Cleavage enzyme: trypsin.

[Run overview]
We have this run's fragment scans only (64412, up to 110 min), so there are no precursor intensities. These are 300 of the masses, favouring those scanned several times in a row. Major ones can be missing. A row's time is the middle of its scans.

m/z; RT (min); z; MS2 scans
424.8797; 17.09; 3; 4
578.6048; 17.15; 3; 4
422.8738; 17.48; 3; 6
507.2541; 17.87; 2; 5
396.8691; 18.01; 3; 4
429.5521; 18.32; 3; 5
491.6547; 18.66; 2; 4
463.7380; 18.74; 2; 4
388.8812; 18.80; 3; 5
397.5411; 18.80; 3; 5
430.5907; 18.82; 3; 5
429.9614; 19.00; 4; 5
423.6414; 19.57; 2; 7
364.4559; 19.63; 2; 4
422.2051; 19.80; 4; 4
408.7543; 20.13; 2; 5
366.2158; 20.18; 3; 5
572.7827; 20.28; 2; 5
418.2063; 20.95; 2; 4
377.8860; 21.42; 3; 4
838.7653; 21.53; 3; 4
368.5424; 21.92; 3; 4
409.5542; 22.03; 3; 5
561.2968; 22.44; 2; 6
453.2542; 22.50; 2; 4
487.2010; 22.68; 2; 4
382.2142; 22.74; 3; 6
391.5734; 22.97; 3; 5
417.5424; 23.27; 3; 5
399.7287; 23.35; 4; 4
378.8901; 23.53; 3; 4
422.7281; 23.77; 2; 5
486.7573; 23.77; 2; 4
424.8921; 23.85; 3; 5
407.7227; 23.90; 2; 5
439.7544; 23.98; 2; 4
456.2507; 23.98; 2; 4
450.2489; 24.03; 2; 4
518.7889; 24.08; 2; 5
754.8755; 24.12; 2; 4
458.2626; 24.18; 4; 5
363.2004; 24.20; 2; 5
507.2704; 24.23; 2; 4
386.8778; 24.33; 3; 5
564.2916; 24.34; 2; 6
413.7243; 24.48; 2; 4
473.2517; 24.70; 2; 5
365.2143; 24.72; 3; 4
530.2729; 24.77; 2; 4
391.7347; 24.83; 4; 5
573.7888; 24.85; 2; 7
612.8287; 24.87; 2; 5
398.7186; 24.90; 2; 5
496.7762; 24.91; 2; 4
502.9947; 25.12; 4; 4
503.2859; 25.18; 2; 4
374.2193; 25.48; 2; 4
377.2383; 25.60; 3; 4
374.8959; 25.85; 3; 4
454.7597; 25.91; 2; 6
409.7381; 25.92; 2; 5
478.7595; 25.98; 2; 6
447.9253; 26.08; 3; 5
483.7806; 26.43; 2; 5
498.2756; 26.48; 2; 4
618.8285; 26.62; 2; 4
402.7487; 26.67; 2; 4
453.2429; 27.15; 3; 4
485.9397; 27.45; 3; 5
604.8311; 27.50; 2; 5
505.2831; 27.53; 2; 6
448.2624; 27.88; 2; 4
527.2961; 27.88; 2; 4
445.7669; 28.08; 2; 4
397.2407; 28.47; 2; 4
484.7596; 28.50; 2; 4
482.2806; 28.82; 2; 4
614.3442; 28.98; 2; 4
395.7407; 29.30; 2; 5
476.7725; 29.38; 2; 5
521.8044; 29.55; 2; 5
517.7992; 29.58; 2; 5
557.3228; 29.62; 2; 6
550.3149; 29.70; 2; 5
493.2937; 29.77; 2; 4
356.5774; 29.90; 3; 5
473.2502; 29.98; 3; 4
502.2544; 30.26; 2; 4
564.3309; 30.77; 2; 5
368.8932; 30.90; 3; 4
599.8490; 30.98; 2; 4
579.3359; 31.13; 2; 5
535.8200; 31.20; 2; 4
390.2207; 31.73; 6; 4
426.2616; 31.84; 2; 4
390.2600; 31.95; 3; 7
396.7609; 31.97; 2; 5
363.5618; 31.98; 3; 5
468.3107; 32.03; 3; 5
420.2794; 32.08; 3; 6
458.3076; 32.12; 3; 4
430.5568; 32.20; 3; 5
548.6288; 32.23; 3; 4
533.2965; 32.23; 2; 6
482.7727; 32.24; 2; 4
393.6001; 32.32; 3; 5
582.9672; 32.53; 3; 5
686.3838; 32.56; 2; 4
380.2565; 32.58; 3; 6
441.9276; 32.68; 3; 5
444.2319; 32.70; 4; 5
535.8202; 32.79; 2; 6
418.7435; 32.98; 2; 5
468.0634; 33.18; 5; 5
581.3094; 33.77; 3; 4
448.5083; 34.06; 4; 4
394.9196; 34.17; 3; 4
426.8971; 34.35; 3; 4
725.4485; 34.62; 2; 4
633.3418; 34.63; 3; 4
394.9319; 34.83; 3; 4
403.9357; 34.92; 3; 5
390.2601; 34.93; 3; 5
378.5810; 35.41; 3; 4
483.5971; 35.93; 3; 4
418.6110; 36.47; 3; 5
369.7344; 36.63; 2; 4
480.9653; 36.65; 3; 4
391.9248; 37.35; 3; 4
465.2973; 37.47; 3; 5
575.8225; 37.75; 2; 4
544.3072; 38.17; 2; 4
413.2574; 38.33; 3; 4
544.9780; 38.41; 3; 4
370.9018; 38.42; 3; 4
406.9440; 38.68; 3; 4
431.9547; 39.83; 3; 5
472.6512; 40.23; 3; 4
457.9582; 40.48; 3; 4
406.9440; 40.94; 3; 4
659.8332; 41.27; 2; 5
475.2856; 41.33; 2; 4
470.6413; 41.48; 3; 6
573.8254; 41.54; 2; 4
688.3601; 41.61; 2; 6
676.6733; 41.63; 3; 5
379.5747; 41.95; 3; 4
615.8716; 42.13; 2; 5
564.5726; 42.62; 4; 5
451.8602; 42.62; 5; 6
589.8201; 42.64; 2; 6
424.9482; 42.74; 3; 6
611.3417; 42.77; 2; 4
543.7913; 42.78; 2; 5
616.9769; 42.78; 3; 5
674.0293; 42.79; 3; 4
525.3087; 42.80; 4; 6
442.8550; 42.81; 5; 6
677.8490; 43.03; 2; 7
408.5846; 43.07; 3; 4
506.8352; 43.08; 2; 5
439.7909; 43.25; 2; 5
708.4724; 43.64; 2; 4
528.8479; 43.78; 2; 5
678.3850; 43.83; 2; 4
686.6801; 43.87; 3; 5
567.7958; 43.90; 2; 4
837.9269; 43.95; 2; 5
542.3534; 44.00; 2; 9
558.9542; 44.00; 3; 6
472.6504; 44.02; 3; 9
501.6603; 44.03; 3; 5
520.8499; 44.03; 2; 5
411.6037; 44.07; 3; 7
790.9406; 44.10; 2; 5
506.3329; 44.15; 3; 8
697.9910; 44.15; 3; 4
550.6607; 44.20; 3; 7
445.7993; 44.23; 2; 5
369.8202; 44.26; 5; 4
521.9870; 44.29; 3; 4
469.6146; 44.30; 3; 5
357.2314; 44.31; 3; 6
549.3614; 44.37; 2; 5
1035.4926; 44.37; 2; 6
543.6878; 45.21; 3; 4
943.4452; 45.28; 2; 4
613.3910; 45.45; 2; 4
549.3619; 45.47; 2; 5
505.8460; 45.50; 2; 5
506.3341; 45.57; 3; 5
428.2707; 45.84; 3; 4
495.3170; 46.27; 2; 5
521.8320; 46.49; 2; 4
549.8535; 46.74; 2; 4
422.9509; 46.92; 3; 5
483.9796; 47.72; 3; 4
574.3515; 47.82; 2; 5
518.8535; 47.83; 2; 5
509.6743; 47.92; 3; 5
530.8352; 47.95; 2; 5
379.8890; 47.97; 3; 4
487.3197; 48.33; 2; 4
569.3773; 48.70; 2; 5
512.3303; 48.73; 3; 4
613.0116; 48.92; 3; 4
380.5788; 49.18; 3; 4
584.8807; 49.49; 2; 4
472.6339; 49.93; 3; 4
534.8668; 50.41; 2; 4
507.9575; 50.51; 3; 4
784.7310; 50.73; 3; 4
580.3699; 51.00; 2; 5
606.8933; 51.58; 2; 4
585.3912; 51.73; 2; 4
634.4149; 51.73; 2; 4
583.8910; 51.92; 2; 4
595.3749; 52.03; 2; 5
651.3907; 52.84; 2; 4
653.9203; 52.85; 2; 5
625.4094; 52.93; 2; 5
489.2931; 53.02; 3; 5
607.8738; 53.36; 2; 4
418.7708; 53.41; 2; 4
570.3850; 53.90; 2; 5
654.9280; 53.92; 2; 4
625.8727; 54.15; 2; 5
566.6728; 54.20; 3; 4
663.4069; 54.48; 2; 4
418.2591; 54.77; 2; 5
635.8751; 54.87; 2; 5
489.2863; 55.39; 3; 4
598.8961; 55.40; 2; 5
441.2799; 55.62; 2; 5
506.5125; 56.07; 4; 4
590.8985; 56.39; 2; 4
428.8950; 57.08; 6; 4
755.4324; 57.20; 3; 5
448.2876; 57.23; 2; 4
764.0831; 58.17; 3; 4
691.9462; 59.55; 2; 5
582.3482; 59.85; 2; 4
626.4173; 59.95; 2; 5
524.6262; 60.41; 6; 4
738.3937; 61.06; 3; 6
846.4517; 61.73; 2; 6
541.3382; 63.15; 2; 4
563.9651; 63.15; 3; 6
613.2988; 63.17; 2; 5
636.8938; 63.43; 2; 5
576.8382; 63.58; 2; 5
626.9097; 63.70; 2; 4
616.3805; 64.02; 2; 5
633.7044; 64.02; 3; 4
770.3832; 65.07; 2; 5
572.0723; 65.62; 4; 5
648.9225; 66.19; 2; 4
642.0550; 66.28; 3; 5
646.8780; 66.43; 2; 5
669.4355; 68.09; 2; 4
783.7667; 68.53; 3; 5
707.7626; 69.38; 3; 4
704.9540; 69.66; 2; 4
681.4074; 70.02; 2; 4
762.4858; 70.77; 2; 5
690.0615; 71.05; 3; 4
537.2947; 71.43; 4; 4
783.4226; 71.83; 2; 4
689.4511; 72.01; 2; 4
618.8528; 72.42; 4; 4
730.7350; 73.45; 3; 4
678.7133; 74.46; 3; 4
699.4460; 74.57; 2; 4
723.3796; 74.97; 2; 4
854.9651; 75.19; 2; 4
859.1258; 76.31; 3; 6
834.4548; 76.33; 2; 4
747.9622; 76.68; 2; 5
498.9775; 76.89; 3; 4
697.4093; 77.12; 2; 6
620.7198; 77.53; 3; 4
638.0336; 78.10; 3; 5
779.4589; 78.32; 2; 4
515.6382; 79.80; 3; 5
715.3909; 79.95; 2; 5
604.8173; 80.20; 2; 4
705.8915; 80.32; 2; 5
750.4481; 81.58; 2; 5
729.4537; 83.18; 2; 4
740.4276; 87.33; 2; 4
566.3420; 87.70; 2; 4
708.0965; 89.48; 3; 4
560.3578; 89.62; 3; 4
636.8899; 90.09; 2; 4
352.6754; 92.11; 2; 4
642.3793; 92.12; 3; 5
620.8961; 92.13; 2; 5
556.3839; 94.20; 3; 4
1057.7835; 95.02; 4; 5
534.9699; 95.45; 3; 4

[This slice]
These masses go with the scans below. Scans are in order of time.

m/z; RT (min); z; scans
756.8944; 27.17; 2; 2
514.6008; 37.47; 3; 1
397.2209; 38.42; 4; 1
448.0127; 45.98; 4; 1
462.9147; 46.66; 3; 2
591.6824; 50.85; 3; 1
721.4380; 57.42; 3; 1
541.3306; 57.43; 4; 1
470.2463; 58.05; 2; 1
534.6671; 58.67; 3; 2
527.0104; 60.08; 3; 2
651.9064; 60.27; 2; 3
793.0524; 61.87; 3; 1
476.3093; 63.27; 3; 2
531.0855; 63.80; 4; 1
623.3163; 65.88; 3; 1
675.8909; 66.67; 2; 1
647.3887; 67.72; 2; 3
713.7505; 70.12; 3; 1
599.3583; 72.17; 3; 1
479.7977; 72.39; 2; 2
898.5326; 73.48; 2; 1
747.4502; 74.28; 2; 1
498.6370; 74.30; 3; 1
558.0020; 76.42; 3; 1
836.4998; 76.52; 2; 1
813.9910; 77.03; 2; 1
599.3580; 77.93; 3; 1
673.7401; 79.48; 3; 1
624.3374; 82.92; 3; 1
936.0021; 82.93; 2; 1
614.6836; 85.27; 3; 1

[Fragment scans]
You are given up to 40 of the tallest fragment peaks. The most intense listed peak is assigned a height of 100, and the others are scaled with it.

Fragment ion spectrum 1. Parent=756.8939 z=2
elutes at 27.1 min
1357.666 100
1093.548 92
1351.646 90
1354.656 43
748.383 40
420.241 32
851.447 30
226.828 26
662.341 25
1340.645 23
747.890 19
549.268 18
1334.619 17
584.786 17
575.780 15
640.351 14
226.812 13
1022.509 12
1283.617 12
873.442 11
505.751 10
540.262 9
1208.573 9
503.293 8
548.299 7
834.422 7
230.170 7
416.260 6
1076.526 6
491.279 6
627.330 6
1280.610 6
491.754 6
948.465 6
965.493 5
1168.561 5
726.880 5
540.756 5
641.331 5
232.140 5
Explained peaks:
232.140  y(2) +GR
416.260  y(4) +AI
503.293  y(5) +S
640.351  y(6) +H
851.447  y(8) +PN
965.493  y(9) +N
1022.509  y(10) +G
1093.548  y(11) +A
420.241  b(1) +(+304.21)-D
491.279  b(2) +A
548.299  b(3) +G
662.341  b(4) +N
873.442  b(6) +PN
505.751  b(7)²⁺ +H
549.268  b(8)²⁺ +S
1168.561  b(9) +A
584.786  b(9)²⁺
641.331  b(10)²⁺ +I
834.422  y(8)-NH3
948.465  y(9)-NH3
1076.526  y(11)-NH3
540.262  b(8)-H2O²⁺
540.756  b(8)-NH3²⁺
575.780  b(9)-H2O²⁺
747.890  parent-H2O²⁺
748.383  parent-NH3²⁺
Best match: (+304.21)-DAGNPNHSAIGR
Estimated probability: 99%

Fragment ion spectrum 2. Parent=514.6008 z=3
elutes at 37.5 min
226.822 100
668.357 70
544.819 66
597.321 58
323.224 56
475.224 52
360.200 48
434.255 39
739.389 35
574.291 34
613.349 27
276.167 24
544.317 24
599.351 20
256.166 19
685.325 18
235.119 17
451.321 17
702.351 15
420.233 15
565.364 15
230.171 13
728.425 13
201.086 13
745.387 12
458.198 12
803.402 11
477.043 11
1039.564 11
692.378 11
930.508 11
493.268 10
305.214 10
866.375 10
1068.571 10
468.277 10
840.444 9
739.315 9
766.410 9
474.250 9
Explained peaks:
360.200  y(3) +GQR
475.224  y(4) +D
574.291  y(5) +V
702.351  y(6) +Q
803.402  y(7) +T
434.255  b(1) +(+304.21)-E
597.321  b(2) +Y
668.357  b(3) +A
739.389  b(4) +A
840.444  b(5) +T
458.198  y(4)-NH3
685.325  y(6)-NH3
305.214  cleaved tag
Best match: (+304.21)-EYAATQVDGQR
Estimated probability: 99%

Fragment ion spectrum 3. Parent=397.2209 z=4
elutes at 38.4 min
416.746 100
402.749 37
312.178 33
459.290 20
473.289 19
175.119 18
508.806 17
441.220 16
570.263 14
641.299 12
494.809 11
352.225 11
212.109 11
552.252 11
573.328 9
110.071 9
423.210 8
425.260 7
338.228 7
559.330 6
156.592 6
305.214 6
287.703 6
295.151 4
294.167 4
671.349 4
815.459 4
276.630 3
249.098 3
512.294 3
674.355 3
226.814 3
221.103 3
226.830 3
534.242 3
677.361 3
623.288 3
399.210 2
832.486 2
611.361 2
Explained peaks:
175.119  y(1) +R
312.178  y(2) +H
156.592  y(2)²⁺
441.220  y(3) +Q(+0.98)
570.263  y(4) +E
641.299  y(5) +A
287.703  b(2)²⁺ +(+304.21)-LR
352.225  b(3)²⁺ +E
832.486  b(4) +E
416.746  b(4)²⁺
473.289  b(5)²⁺ +I
508.806  b(6)²⁺ +A
573.328  b(7)²⁺ +E
294.167  y(2)-H2O
423.210  y(3)-H2O
552.252  y(4)-H2O
276.630  y(4)-H2O²⁺
623.288  y(5)-H2O
815.459  b(4)-NH3
110.071  Imm-H
305.214  cleaved tag
Best match: (+304.21)-LREEIAEQ(+0.98)HR
Estimated probability: 99%

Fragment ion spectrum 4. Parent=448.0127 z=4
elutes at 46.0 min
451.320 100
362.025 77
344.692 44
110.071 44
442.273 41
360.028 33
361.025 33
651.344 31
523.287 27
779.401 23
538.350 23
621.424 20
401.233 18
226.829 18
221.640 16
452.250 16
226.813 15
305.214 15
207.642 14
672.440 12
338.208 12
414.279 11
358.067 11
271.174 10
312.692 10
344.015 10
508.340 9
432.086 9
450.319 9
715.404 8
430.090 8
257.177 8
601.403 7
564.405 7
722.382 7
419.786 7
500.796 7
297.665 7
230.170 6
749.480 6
Explained peaks:
451.320  y(1) +K(+304.21)
538.350  y(2) +S
338.208  y(3)²⁺ +H
442.273  b(1) +(+304.21)-H
221.640  b(1)²⁺
271.174  b(2)²⁺ +V
344.692  b(3)²⁺ +M(+15.99)
401.233  b(4)²⁺ +L
414.279  a(1)
110.071  Imm-H
305.214  cleaved tag
Best match: (+304.21)-HVM(+15.99)LVVDHSK(+304.21)
Estimated probability: 99%
Probable co-eluting peptide: (+304.21)-M(+15.99)AAGAGIK(+304.21), charge 3, m/z 448.27; its peaks: b(2) 523.287, y(2) 564.405, y(3) 621.424, b(4) 651.344, b(5) 722.382, y(5) 749.480, b(6) 779.401

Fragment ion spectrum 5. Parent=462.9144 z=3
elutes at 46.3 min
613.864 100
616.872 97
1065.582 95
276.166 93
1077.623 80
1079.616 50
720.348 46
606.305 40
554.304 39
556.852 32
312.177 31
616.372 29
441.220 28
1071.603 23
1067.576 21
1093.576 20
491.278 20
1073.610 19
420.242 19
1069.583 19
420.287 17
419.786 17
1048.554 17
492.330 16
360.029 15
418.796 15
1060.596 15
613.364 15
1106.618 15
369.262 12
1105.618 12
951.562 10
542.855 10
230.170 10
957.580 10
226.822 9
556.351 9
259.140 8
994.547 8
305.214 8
Explained peaks:
312.177  y(2) +HR
441.220  y(3) +Q(+0.98)
554.304  y(4) +L
420.242  b(1) +(+304.21)-D
491.278  b(2) +A
606.305  b(3) +D
720.348  b(4) +N
305.214  cleaved tag
Best match: (+304.21)-DADNLLQ(+0.98)HR
Estimated probability: 99%

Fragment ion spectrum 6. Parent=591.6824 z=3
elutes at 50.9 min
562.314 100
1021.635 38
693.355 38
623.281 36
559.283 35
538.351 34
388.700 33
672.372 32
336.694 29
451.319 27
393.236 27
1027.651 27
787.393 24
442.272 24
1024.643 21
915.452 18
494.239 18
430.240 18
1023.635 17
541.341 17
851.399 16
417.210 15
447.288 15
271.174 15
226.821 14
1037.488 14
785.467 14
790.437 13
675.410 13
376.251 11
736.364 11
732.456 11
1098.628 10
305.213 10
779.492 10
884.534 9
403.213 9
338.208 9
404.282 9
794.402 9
Compared with scan 4, this peptide measures about 16.00 Da lighter. The peaks in common include that scan's b(1), b(2)²⁺, y(1), y(2) and y(3)²⁺. Moved by the same mass, divided by the ion's charge: that scan's b(3)²⁺ to 336.694, b(4)²⁺ to 393.236.
Explained peaks:
451.319  y(1) +K(+304.21)
538.351  y(2) +S
675.410  y(3) +H
338.208  y(3)²⁺
790.437  y(4) +D
442.272  b(1) +(+304.21)-H
541.341  b(2) +V
271.174  b(2)²⁺
336.694  b(3)²⁺ +M
785.467  b(4) +L
393.236  b(4)²⁺
884.534  b(5) +V
1098.628  b(7) +VD
305.213  cleaved tag
Best match: (+304.21)-HVMLVVDHSK(+304.21)
Estimated probability: 99%
Probable co-eluting peptide: (+304.21)-AADMTGADIEAM(+15.99)TR, charge 3, m/z 591.62; its peaks: b(2) 447.288, y(4) 494.239, b(3) 562.314, y(5) 623.281, b(4) 693.355, y(6) 736.364, b(5) 794.402, b(8) 1037.488

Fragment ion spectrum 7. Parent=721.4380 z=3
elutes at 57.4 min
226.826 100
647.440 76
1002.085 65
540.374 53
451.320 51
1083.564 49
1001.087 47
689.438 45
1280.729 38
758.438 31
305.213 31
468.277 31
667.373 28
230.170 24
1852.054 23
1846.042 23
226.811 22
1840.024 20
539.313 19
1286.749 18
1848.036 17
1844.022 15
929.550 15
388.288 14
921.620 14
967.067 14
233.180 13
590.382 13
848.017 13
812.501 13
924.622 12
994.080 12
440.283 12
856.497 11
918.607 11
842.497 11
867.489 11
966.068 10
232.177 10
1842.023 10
Explained peaks:
451.320  y(1) +K(+304.21)
647.440  y(3) +PV
540.374  y(4)²⁺ +K(+304.21)
812.501  y(9)²⁺
848.017  y(10)²⁺ +A
468.277  b(1) +(+304.21)-Y
539.313  b(2) +A
667.373  b(3) +Q
867.489  b(5) +SL
1083.564  b(7) +TD
758.438  b(8)²⁺ +K(+304.21)
856.497  b(10)²⁺ +PV
440.283  a(1)
305.213  cleaved tag
Best match: (+304.21)-YAQSLTDK(+304.21)PVK(+304.21)
Estimated probability: 99%

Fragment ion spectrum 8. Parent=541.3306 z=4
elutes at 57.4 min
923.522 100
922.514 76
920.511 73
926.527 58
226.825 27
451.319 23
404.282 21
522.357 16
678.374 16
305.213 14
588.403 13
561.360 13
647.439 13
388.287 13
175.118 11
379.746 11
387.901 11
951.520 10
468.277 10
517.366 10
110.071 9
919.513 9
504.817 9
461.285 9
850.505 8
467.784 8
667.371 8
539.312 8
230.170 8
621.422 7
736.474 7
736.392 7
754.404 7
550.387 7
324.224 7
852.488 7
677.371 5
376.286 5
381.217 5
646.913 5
The same neutral mass as scan 7, at another charge and at about the same time. Recurring here: that scan's b(1), b(2), b(3), y(1) and y(3).
Explained peaks:
451.319  y(1) +K(+304.21)
550.387  y(2) +V
647.439  y(3) +P
324.224  y(3)²⁺
468.277  b(1) +(+304.21)-Y
539.312  b(2) +A
667.371  b(3) +Q
754.404  b(4) +S
736.392  b(4)-H2O
305.213  cleaved tag
Best match: (+304.21)-YAQSLTDK(+304.21)PVK(+304.21)
Estimated probability: 90%

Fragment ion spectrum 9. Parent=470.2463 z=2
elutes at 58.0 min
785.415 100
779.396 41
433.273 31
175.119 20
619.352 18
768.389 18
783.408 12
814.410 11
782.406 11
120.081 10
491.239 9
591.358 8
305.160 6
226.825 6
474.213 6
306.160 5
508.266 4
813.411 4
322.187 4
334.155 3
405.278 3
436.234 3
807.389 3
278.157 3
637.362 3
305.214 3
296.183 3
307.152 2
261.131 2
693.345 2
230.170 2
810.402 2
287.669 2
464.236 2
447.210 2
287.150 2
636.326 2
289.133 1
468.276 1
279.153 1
Explained peaks: none made
Best match: unassigned

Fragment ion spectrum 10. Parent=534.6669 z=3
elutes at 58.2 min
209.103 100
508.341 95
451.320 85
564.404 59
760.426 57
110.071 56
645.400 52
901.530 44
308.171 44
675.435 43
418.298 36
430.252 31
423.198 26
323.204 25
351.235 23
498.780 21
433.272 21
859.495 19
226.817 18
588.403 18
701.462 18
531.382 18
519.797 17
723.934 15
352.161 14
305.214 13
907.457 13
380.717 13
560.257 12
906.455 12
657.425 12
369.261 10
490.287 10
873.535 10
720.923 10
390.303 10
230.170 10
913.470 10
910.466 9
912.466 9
Explained peaks:
451.320  y(1) +K(+304.21)
564.404  y(2) +L
701.462  y(3) +H
351.235  y(3)²⁺
418.298  b(1) +(+304.21)-I
531.382  b(2) +I
588.403  b(3) +G
675.435  b(4) +S
901.530  b(6) +PE
519.797  b(7)²⁺ +H
657.425  b(4)-H2O
390.303  a(1)
873.535  a(6)
110.071  Imm-H
305.214  cleaved tag
Best match: (+304.21)-IIGSPEHLK(+304.21)
Estimated probability: 99%

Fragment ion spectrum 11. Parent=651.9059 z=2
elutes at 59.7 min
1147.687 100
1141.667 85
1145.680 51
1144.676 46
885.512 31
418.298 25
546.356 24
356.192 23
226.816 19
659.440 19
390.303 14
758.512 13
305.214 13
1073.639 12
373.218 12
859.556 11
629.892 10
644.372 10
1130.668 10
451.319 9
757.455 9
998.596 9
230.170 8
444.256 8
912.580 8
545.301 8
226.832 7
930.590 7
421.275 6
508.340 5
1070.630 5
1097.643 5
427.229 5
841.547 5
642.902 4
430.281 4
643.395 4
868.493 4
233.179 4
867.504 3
Explained peaks:
373.218  y(3) +PTR
444.256  y(4) +A
545.301  y(5) +T
644.372  y(6) +V
757.455  y(7) +I
885.512  y(8) +Q
418.298  b(1) +(+304.21)-I
546.356  b(2) +Q
659.440  b(3) +I
758.512  b(4) +V
859.556  b(5) +T
930.590  b(6) +A
356.192  y(3)-NH3
427.229  y(4)-NH3
867.504  y(8)-H2O
868.493  y(8)-NH3
841.547  b(5)-H2O
912.580  b(6)-H2O
390.303  a(1)
642.902  parent-H2O²⁺
643.395  parent-NH3²⁺
305.214  cleaved tag
Best match: (+304.21)-IQIVTAPTR
Estimated probability: 99%

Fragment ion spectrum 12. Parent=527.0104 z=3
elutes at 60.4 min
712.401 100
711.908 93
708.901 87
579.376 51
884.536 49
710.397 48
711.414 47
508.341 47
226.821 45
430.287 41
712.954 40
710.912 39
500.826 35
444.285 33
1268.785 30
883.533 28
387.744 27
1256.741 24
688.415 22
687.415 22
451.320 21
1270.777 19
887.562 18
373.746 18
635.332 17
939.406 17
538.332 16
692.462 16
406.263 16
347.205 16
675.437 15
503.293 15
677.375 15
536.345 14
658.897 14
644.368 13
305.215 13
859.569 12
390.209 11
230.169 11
Explained peaks:
451.320  y(1) +K(+304.21)
508.341  y(2) +G
579.376  y(3) +A
692.462  y(4) +L
387.744  b(4)²⁺
887.562  b(5) +I
444.285  b(5)²⁺
500.826  b(6)²⁺ +L
536.345  b(7)²⁺ +A
675.437  y(4)-NH3
644.368  b(3)-NH3
859.569  a(5)
305.215  cleaved tag
Best match: (+304.21)-REALILAGK(+304.21)
Estimated probability: 99%

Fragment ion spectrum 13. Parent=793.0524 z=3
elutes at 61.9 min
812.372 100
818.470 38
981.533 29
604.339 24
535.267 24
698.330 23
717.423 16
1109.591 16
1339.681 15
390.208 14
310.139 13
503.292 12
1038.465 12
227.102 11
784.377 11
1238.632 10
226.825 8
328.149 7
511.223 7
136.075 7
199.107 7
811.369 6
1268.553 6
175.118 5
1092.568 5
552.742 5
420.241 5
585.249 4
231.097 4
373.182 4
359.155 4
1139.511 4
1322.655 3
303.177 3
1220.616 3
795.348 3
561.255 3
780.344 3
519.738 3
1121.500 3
Explained peaks:
175.118  y(1) +R
303.177  y(2) +Q
390.208  y(3) +S
503.292  y(4) +I
604.339  y(5) +T
717.423  y(6) +L
818.470  y(7) +T
981.533  y(8) +Y
1109.591  y(9) +Q
1238.632  y(10) +E
1339.681  y(11) +T
420.241  b(1) +(+304.21)-D
535.267  b(2) +D
698.330  b(3) +Y
812.372  b(4) +N
1038.465  b(6) +PE
1139.511  b(7) +T
1268.553  b(8) +E
373.182  y(3)-NH3
1092.568  y(9)-NH3
1220.616  y(10)-H2O
1322.655  y(11)-NH3
795.348  b(4)-NH3
1121.500  b(7)-H2O
784.377  a(4)
199.107  internal-PE-CO
227.102  internal-PE
231.097  internal-ET
310.139  internal-PET-H2O
328.149  internal-PET
359.155  internal-TEQ
585.249  internal-PETEQ
136.075  Imm-Y
Best match: (+304.21)-DDYNPETEQYTLTISQR
Estimated probability: 99%

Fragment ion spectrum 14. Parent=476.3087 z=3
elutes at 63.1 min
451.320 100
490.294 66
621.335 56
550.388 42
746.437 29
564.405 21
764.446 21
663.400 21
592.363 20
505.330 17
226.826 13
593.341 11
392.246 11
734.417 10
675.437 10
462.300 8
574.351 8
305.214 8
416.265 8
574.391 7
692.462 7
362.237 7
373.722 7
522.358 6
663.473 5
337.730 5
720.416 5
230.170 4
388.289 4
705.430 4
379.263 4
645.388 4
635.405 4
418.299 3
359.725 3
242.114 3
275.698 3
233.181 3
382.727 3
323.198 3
Explained peaks:
451.320  y(1) +K(+304.21)
550.388  y(2) +V
275.698  y(2)²⁺
663.473  y(3) +L
392.246  b(1) +(+304.21)-S
505.330  b(2) +I
592.363  b(3) +S
663.400  b(4) +A
764.446  b(5) +T
574.351  b(3)-H2O
645.388  b(4)-H2O
746.437  b(5)-H2O
635.405  a(4)
305.214  cleaved tag
Best match: (+304.21)-SISATLVK(+304.21)
Estimated probability: 99%

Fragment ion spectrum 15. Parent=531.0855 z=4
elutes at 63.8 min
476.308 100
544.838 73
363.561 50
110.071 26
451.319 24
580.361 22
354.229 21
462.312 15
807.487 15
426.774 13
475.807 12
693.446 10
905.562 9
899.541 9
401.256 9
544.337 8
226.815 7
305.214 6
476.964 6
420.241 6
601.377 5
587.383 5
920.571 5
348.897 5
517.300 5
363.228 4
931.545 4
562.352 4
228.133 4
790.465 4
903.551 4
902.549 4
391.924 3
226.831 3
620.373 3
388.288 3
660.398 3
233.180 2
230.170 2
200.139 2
Explained peaks:
451.319  y(1) +K(+304.21)
580.361  y(2) +E
693.446  y(3) +L
807.487  y(4) +N
920.571  y(5) +I
420.241  b(1) +(+304.21)-N(+0.98)
426.774  b(2)²⁺ +K(+304.21)
476.308  b(3)²⁺ +V
544.838  b(4)²⁺ +H
363.561  b(4)³⁺
601.377  b(5)²⁺ +I
401.256  b(5)³⁺
476.964  b(7)³⁺ +IN
562.352  y(2)-H2O
790.465  y(4)-NH3
903.551  y(5)-NH3
200.139  internal-IN-CO
228.133  internal-IN
110.071  Imm-H
305.214  cleaved tag
Best match: (+304.21)-N(+0.98)K(+304.21)VHIINLEK(+304.21)
Estimated probability: 99%

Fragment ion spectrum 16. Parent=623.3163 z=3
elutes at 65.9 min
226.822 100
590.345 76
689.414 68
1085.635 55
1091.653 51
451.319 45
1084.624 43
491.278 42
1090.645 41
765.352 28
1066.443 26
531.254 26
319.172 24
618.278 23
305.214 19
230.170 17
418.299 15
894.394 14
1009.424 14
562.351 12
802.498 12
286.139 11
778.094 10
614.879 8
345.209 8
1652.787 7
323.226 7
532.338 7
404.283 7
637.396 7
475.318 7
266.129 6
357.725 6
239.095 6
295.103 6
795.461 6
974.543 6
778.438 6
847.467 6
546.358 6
Explained peaks:
319.172  y(3) +GSR
531.254  y(5) +PD
266.129  y(5)²⁺
618.278  y(6) +S
765.352  y(7) +F
894.394  y(8) +E
1009.424  y(9) +D
1066.443  y(10) +G
491.278  b(2) +(+304.21)-GE
590.345  b(3) +V
689.414  b(4) +V
802.498  b(5) +L
974.543  b(7) +GD
562.351  a(3)
286.139  internal-LGD
305.214  cleaved tag
Best match: (+304.21)-GEVVLGDEFSPDGSR
Estimated probability: 99%

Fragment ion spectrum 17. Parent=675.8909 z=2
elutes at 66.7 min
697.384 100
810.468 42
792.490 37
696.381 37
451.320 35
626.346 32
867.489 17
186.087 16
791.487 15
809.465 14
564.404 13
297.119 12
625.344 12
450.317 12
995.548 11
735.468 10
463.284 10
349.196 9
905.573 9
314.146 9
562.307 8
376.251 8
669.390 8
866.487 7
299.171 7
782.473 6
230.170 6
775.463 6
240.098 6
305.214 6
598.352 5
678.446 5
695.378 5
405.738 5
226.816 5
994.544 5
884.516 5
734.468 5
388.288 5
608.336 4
Explained peaks:
451.320  y(1) +K(+304.21)
735.468  y(3) +QR
995.548  y(5) +EM
598.352  y(7)²⁺ +IS
305.214  cleaved tag
Best match: (+42.01)-IISEMQRK(+304.21)
Estimated probability: 50%
Also possible: other [50%]
Probable co-eluting peptide: (+304.21)-ASYAIGQQIGGNLK(+304.21), charge 3, m/z 676.73; its peaks: b(2) 463.284, y(2) 564.404, b(3) 626.346, y(3) 678.446, b(4) 697.384, y(5) 792.490, b(5) 810.468, b(6) 867.489, y(6) 905.573

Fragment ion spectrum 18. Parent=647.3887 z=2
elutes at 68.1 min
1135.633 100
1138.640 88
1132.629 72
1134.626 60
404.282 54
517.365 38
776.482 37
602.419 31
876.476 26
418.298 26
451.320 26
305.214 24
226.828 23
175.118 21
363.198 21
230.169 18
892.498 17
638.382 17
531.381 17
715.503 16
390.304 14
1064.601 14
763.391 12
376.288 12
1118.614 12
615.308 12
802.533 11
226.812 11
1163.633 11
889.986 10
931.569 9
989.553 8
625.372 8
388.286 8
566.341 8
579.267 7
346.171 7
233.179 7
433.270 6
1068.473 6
Explained peaks:
175.118  y(1) +R
363.198  y(3) +TS
579.267  y(5) +SE
763.391  y(7) +AL
876.476  y(8) +L
418.298  b(1) +(+304.21)-L
531.381  b(2) +L
602.419  b(3) +A
715.503  b(4) +L
802.533  b(5) +S
931.569  b(6) +E
346.171  y(3)-NH3
390.304  a(1)
638.382  parent-H2O²⁺
305.214  cleaved tag
Best match: (+304.21)-LLALSETSR
Estimated probability: 99%

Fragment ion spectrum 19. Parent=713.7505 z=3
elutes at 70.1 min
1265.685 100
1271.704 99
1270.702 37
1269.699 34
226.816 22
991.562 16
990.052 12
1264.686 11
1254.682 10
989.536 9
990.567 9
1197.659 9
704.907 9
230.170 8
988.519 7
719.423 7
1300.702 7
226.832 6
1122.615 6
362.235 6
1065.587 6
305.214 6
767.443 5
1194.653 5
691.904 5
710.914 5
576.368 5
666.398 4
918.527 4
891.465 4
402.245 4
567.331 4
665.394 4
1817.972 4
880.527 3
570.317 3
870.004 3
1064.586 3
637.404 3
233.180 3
Explained peaks:
402.245  y(3) +LNR
891.465  y(8)
988.519  y(9) +P
710.914  y(10)²⁺ +K(+304.21)
719.423  b(4)
576.368  b(5)²⁺ +K(+304.21)
305.214  cleaved tag
Best match: (+304.21)-SVLDK(+304.21)PGFGVELNR
Estimated probability: 90%

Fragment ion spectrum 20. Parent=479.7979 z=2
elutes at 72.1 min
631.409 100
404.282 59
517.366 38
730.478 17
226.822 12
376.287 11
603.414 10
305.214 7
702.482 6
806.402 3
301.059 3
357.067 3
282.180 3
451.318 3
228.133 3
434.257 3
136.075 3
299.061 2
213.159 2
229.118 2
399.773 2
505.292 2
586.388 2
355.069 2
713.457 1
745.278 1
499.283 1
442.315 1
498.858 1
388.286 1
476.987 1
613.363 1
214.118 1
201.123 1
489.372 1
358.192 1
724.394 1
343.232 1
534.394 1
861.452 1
Explained peaks: none made
Best match: unknown

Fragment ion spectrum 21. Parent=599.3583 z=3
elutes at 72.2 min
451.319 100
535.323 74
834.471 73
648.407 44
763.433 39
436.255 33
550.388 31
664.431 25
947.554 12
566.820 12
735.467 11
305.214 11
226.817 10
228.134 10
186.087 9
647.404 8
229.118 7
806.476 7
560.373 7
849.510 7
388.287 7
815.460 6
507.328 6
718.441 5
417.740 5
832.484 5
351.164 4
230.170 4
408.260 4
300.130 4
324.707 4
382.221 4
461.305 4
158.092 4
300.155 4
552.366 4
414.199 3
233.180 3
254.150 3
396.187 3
Explained peaks:
451.319  y(1) +K(+304.21)
550.388  y(2) +V
664.431  y(3) +N
735.467  y(4) +A
849.510  y(5) +N
436.255  b(1) +(+304.21)-M
535.323  b(2) +V
648.407  b(3) +I
763.433  b(4) +N(+0.98)
834.471  b(5) +A
947.554  b(6) +L
647.404  y(3)-NH3
718.441  y(4)-NH3
832.484  y(5)-NH3
408.260  a(1)
507.328  a(2)
806.476  a(5)
158.092  internal-NA-CO
186.087  internal-NA
228.134  internal-LN
229.118  internal-IN(+0.98)
300.130  internal-NAN
300.155  internal-IN(+0.98)A
414.199  internal-N(+0.98)ALN
305.214  cleaved tag
Best match: (+304.21)-MVIN(+0.98)ALNANVK(+304.21)
Estimated probability: 99%

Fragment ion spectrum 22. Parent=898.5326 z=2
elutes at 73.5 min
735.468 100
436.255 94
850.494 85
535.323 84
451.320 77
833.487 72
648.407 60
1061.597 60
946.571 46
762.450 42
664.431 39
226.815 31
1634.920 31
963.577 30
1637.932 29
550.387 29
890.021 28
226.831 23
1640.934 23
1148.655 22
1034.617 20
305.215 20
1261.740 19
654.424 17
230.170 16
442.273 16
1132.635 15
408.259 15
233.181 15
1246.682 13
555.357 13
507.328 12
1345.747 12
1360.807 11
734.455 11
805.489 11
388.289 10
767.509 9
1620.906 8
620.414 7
The same neutral mass as scan 21, at another charge. A modification may sit on another residue here, which would move the fragments between the two sites. Recurring here: scan 21's b(1), b(2), b(3), y(1), y(2), y(3) and y(4).
Explained peaks:
451.320  y(1) +K(+304.21)
550.387  y(2) +V
664.431  y(3) +N
735.468  y(4) +A
850.494  y(5) +N(+0.98)
963.577  y(6) +L
1034.617  y(7) +A
1148.655  y(8) +N
1261.740  y(9) +I
1360.807  y(10) +V
436.255  b(1) +(+304.21)-M
535.323  b(2) +V
648.407  b(3) +I
762.450  b(4) +N
833.487  b(5) +A
946.571  b(6) +L
1061.597  b(7) +N(+0.98)
1132.635  b(8) +A
1246.682  b(9) +N
1345.747  b(10) +V
408.259  a(1)
507.328  a(2)
620.414  a(3)
734.455  a(4)
805.489  a(5)
890.021  parent-NH3²⁺
305.215  cleaved tag
Best match: (+304.21)-MVINALN(+0.98)ANVK(+304.21)
Estimated probability: 99%

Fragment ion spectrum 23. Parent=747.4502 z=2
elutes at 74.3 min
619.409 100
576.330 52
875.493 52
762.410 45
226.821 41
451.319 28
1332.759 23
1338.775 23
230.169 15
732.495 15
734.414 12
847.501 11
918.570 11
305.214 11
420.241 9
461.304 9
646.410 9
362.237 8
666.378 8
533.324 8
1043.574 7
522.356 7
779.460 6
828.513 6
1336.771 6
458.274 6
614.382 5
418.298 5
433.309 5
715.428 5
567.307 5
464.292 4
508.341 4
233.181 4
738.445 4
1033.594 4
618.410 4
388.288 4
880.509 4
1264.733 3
Explained peaks:
451.319  y(1) +K(+304.21)
522.356  y(2) +A
619.409  y(3) +P
732.495  y(4) +L
918.570  y(5) +W
1033.594  y(6) +D
362.237  b(1) +(+304.21)-G
461.304  b(2) +V
576.330  b(3) +D
762.410  b(4) +W
875.493  b(5) +L
1043.574  b(7) +PA
433.309  a(2)
734.414  a(4)
847.501  a(5)
738.445  parent-H2O²⁺
305.214  cleaved tag
Best match: (+304.21)-GVDWLPAK(+304.21)
Estimated probability: 99%

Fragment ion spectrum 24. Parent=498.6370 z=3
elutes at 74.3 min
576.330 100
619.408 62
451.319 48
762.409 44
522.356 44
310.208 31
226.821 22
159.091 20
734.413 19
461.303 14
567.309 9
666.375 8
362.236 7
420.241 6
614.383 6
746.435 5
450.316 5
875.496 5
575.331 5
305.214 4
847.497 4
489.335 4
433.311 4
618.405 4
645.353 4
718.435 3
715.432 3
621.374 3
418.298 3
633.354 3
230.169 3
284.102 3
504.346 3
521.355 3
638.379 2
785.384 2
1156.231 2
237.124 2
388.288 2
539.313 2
Same neutral mass as scan 23, at another charge and at about the same time. The peaks in common include scan 23's b(1), b(2), b(3), b(4), b(5), y(1), y(2) and y(3).
Explained peaks:
451.319  y(1) +K(+304.21)
522.356  y(2) +A
619.408  y(3) +P
310.208  y(3)²⁺
362.236  b(1) +(+304.21)-G
461.303  b(2) +V
576.330  b(3) +D
762.409  b(4) +W
875.496  b(5) +L
504.346  y(2)-H2O
433.311  a(2)
734.413  a(4)
847.497  a(5)
159.091  Imm-W
305.214  cleaved tag
Best match: (+304.21)-GVDWLPAK(+304.21)
Estimated probability: 99%

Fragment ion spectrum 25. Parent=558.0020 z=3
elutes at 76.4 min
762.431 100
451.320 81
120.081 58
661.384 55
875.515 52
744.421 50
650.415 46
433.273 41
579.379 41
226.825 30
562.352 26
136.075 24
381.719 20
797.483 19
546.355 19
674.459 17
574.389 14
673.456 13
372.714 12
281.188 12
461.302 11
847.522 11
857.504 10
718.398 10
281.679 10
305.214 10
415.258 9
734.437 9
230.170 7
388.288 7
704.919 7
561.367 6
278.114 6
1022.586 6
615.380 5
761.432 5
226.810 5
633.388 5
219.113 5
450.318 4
Explained peaks:
451.320  y(1) +K(+304.21)
579.379  y(2) +Q
650.415  y(3) +A
797.483  y(4) +F
433.273  b(1) +(+304.21)-Q
546.355  b(2) +L
661.384  b(3) +D
762.431  b(4) +T
875.515  b(5) +L
1022.586  b(6) +F
561.367  y(2)-H2O
562.352  y(2)-NH3
281.679  y(2)-NH3²⁺
744.421  b(4)-H2O
857.504  b(5)-H2O
633.388  a(3)
734.437  a(4)
847.522  a(5)
219.113  internal-FA
120.081  Imm-F
305.214  cleaved tag
Best match: (+304.21)-QLDTLFAQK(+304.21)
Estimated probability: 99%

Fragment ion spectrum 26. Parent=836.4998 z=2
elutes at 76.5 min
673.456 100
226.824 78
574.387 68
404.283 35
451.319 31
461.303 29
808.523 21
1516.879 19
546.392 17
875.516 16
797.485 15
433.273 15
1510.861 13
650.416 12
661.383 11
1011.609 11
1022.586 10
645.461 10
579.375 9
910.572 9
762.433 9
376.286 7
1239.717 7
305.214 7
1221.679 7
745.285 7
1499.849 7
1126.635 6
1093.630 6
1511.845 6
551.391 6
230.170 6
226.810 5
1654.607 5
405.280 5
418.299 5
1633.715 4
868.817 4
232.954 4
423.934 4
Same neutral mass as scan 25, at another charge and at about the same time. Recurring here: that scan's b(3), b(4), b(5), b(6), y(1), y(2), y(3) and y(4).
Explained peaks:
451.319  y(1) +K(+304.21)
579.375  y(2) +Q
650.416  y(3) +A
797.485  y(4) +F
910.572  y(5) +L
1011.609  y(6) +T
1126.635  y(7) +D
1239.717  y(8) +L
433.273  b(1) +(+304.21)-Q
661.383  b(3) +LD
762.433  b(4) +T
875.516  b(5) +L
1022.586  b(6) +F
1093.630  b(7) +A
1221.679  b(8) +Q
405.280  a(1)
305.214  cleaved tag
Best match: (+304.21)-QLDTLFAQK(+304.21)
Estimated probability: 99%

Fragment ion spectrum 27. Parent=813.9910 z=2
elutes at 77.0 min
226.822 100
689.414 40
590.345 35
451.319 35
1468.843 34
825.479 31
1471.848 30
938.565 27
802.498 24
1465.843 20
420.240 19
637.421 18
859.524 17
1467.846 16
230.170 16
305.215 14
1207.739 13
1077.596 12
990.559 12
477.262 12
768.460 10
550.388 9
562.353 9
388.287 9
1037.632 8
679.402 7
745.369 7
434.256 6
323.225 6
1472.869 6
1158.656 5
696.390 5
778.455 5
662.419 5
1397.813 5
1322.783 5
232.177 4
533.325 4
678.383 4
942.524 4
Explained peaks:
451.319  y(1) +K(+304.21)
550.388  y(2) +V
637.421  y(3) +S
768.460  y(4) +M
825.479  y(5) +G
938.565  y(6) +L
1037.632  y(7) +V
1207.739  y(9) +GL
420.240  b(1) +(+304.21)-D
477.262  b(2) +G
590.345  b(3) +L
689.414  b(4) +V
802.498  b(5) +L
859.524  b(6) +G
990.559  b(7) +M
1077.596  b(8) +S
1158.656  b(9)-H2O
562.353  a(3)
305.215  cleaved tag
Best match: (+304.21)-DGLVLGMSVK(+304.21)
Estimated probability: 99%

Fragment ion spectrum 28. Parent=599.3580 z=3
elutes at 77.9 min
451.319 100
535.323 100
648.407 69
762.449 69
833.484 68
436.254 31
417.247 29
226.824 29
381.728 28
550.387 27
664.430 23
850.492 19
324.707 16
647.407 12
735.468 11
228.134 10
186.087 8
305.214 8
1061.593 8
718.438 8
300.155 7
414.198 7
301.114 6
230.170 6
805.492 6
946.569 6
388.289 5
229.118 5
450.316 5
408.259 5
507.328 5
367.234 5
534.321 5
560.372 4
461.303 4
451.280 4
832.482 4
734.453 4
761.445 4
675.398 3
The same precursor as scan 21, but 6 min later. A modification may sit on another residue here, which would move the fragments between the two sites. The peaks in common include scan 21's b(1), b(2), b(3), y(1), y(2), y(3) and y(4).
Explained peaks:
451.319  y(1) +K(+304.21)
550.387  y(2) +V
664.430  y(3) +N
735.468  y(4) +A
850.492  y(5) +N(+0.98)
436.254  b(1) +(+304.21)-M
535.323  b(2) +V
648.407  b(3) +I
762.449  b(4) +N
833.484  b(5) +A
946.569  b(6) +L
1061.593  b(7) +N(+0.98)
647.407  y(3)-NH3
718.438  y(4)-NH3
408.259  a(1)
507.328  a(2)
734.453  a(4)
805.492  a(5)
186.087  internal-NA
228.134  internal-IN
229.118  internal-LN(+0.98)
300.155  internal-ALN(+0.98)
301.114  internal-N(+0.98)AN
414.198  internal-NALN(+0.98)
305.214  cleaved tag
Best match: (+304.21)-MVINALN(+0.98)ANVK(+304.21)
Estimated probability: 99%

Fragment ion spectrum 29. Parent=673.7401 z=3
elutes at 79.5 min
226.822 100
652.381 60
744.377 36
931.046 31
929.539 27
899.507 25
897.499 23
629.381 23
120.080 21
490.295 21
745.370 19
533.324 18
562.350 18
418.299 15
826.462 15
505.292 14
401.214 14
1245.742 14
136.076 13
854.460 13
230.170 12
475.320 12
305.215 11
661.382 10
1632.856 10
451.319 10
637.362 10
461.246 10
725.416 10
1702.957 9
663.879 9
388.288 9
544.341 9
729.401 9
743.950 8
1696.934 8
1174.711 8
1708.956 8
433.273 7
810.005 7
Explained peaks:
401.214  y(3) +PQ(+0.98)R
1174.711  y(7)
1245.742  y(8) +A
743.950  y(10)²⁺ +QL
418.299  b(1) +(+304.21)-L
533.324  b(2) +D
661.382  b(3) +Q
810.005  b(9)²⁺
305.215  cleaved tag
Best match: (+304.21)-LDQLAEIVK(+304.21)PQ(+0.98)R
Estimated probability: 75%
Also possible: other [25%]

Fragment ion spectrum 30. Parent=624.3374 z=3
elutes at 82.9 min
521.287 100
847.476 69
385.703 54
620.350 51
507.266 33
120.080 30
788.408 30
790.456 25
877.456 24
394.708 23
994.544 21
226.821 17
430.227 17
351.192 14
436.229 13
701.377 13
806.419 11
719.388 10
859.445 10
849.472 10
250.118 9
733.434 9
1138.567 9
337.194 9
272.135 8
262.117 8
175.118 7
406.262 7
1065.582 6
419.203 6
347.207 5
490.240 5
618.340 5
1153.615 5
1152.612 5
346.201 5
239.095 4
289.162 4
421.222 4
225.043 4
Explained peaks:
175.118  y(1) +R
289.162  y(2) +N
436.229  y(3) +F
507.266  y(4) +A
620.350  y(5) +I
733.434  y(6) +I
790.456  y(7) +G
847.476  y(8) +G
994.544  y(9) +F
1065.582  y(10) +A
1152.612  y(11) +S
406.262  b(1) +(+304.21)-T
521.287  b(2) +D
618.340  b(3) +P
719.388  b(4) +T
806.419  b(5) +S
877.456  b(6) +A
1138.567  b(9) +FGG
272.135  y(2)-NH3
419.203  y(3)-NH3
490.240  y(4)-NH3
701.377  b(4)-H2O
788.408  b(5)-H2O
859.445  b(6)-H2O
262.117  internal-FN
120.080  Imm-F
1153.615  y(11) iso1
Best match: (+304.21)-TDPTSAFGGIIAFNR
Estimated probability: 99%

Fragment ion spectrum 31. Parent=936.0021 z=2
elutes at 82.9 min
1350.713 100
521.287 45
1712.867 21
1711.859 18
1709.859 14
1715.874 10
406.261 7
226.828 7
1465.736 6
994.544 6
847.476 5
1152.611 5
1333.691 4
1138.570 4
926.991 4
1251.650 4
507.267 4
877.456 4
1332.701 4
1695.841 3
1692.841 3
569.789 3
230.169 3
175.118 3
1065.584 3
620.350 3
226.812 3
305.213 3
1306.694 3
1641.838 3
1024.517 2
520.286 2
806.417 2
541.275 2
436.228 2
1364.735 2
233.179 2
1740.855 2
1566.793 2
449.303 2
Same neutral mass as scan 30, in a different charge state and at about the same time. Recurring here: scan 30's y(1), y(3), y(4), y(5), y(8), y(9), y(10) and y(11).
Explained peaks:
175.118  y(1) +R
436.228  y(3) +FN
507.267  y(4) +A
620.350  y(5) +I
847.476  y(8) +GGI
994.544  y(9) +F
1065.584  y(10) +A
1152.611  y(11) +S
1350.713  y(13) +PT
1465.736  y(14) +D
406.261  b(1) +(+304.21)-T
521.287  b(2) +D
806.417  b(5) +PTS
877.456  b(6) +A
1024.517  b(7) +F
1138.570  b(9) +GG
1251.650  b(10) +I
1364.735  b(11) +I
1332.701  y(13)-H2O
1333.691  y(13)-NH3
926.991  parent-H2O²⁺
305.213  cleaved tag
Best match: (+304.21)-TDPTSAFGGIIAFNR
Estimated probability: 99%

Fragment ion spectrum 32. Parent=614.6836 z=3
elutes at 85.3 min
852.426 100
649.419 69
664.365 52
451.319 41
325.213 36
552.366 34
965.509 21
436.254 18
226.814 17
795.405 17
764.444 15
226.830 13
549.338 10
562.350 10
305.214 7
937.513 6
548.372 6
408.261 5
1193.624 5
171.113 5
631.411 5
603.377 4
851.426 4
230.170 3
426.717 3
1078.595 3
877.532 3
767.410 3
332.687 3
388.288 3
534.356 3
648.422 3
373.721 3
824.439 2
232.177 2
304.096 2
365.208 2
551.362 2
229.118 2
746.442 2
Explained peaks:
451.319  y(1) +K(+304.21)
552.366  y(2) +T
649.419  y(3) +P
325.213  y(3)²⁺
764.444  y(4) +D
877.532  y(5) +L
436.254  b(1) +(+304.21)-M
549.338  b(2) +I
664.365  b(3) +D
795.405  b(4) +M
852.426  b(5) +G
965.509  b(6) +I
1078.595  b(7) +L
1193.624  b(8) +D
534.356  y(2)-H2O
631.411  y(3)-H2O
746.442  y(4)-H2O
373.721  y(4)-H2O²⁺
408.261  a(1)
767.410  a(4)
937.513  a(6)
171.113  internal-GI
229.118  internal-ID
304.096  internal-DMG
305.214  cleaved tag
Best match: (+304.21)-MIDMGILDPTK(+304.21)
Estimated probability: 99%

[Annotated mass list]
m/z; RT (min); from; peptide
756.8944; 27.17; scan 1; (+304.21)-DAGNPNHSAIGR
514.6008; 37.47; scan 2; (+304.21)-EYAATQVDGQR
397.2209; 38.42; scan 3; (+304.21)-LREEIAEQ(+0.98)HR
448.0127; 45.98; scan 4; (+304.21)-HVM(+15.99)LVVDHSK(+304.21)
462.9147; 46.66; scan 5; (+304.21)-DADNLLQ(+0.98)HR
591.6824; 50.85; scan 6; (+304.21)-HVMLVVDHSK(+304.21)
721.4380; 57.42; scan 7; (+304.21)-YAQSLTDK(+304.21)PVK(+304.21)
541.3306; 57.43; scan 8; (+304.21)-YAQSLTDK(+304.21)PVK(+304.21)
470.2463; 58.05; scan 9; no label
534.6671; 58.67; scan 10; (+304.21)-IIGSPEHLK(+304.21)
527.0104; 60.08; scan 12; (+304.21)-REALILAGK(+304.21)
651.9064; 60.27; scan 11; (+304.21)-IQIVTAPTR
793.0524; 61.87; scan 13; (+304.21)-DDYNPETEQYTLTISQR
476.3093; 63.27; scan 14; (+304.21)-SISATLVK(+304.21)
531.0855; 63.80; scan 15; (+304.21)-N(+0.98)K(+304.21)VHIINLEK(+304.21)
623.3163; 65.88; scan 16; (+304.21)-GEVVLGDEFSPDGSR
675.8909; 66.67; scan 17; (+42.01)-IISEMQRK(+304.21) (only a guess)
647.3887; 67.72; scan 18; (+304.21)-LLALSETSR
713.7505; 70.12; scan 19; (+304.21)-SVLDK(+304.21)PGFGVELNR
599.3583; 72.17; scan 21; (+304.21)-MVIN(+0.98)ALNANVK(+304.21)
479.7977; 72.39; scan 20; no label
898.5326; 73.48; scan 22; (+304.21)-MVINALN(+0.98)ANVK(+304.21)
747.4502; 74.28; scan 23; (+304.21)-GVDWLPAK(+304.21)
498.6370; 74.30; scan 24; (+304.21)-GVDWLPAK(+304.21)
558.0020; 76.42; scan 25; (+304.21)-QLDTLFAQK(+304.21)
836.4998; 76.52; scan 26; (+304.21)-QLDTLFAQK(+304.21)
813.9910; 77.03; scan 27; (+304.21)-DGLVLGMSVK(+304.21)
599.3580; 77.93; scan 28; (+304.21)-MVINALN(+0.98)ANVK(+304.21)
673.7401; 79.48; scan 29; (+304.21)-LDQLAEIVK(+304.21)PQ(+0.98)R (uncertain)
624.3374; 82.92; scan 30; (+304.21)-TDPTSAFGGIIAFNR
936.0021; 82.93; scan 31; (+304.21)-TDPTSAFGGIIAFNR
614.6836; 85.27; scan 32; (+304.21)-MIDMGILDPTK(+304.21)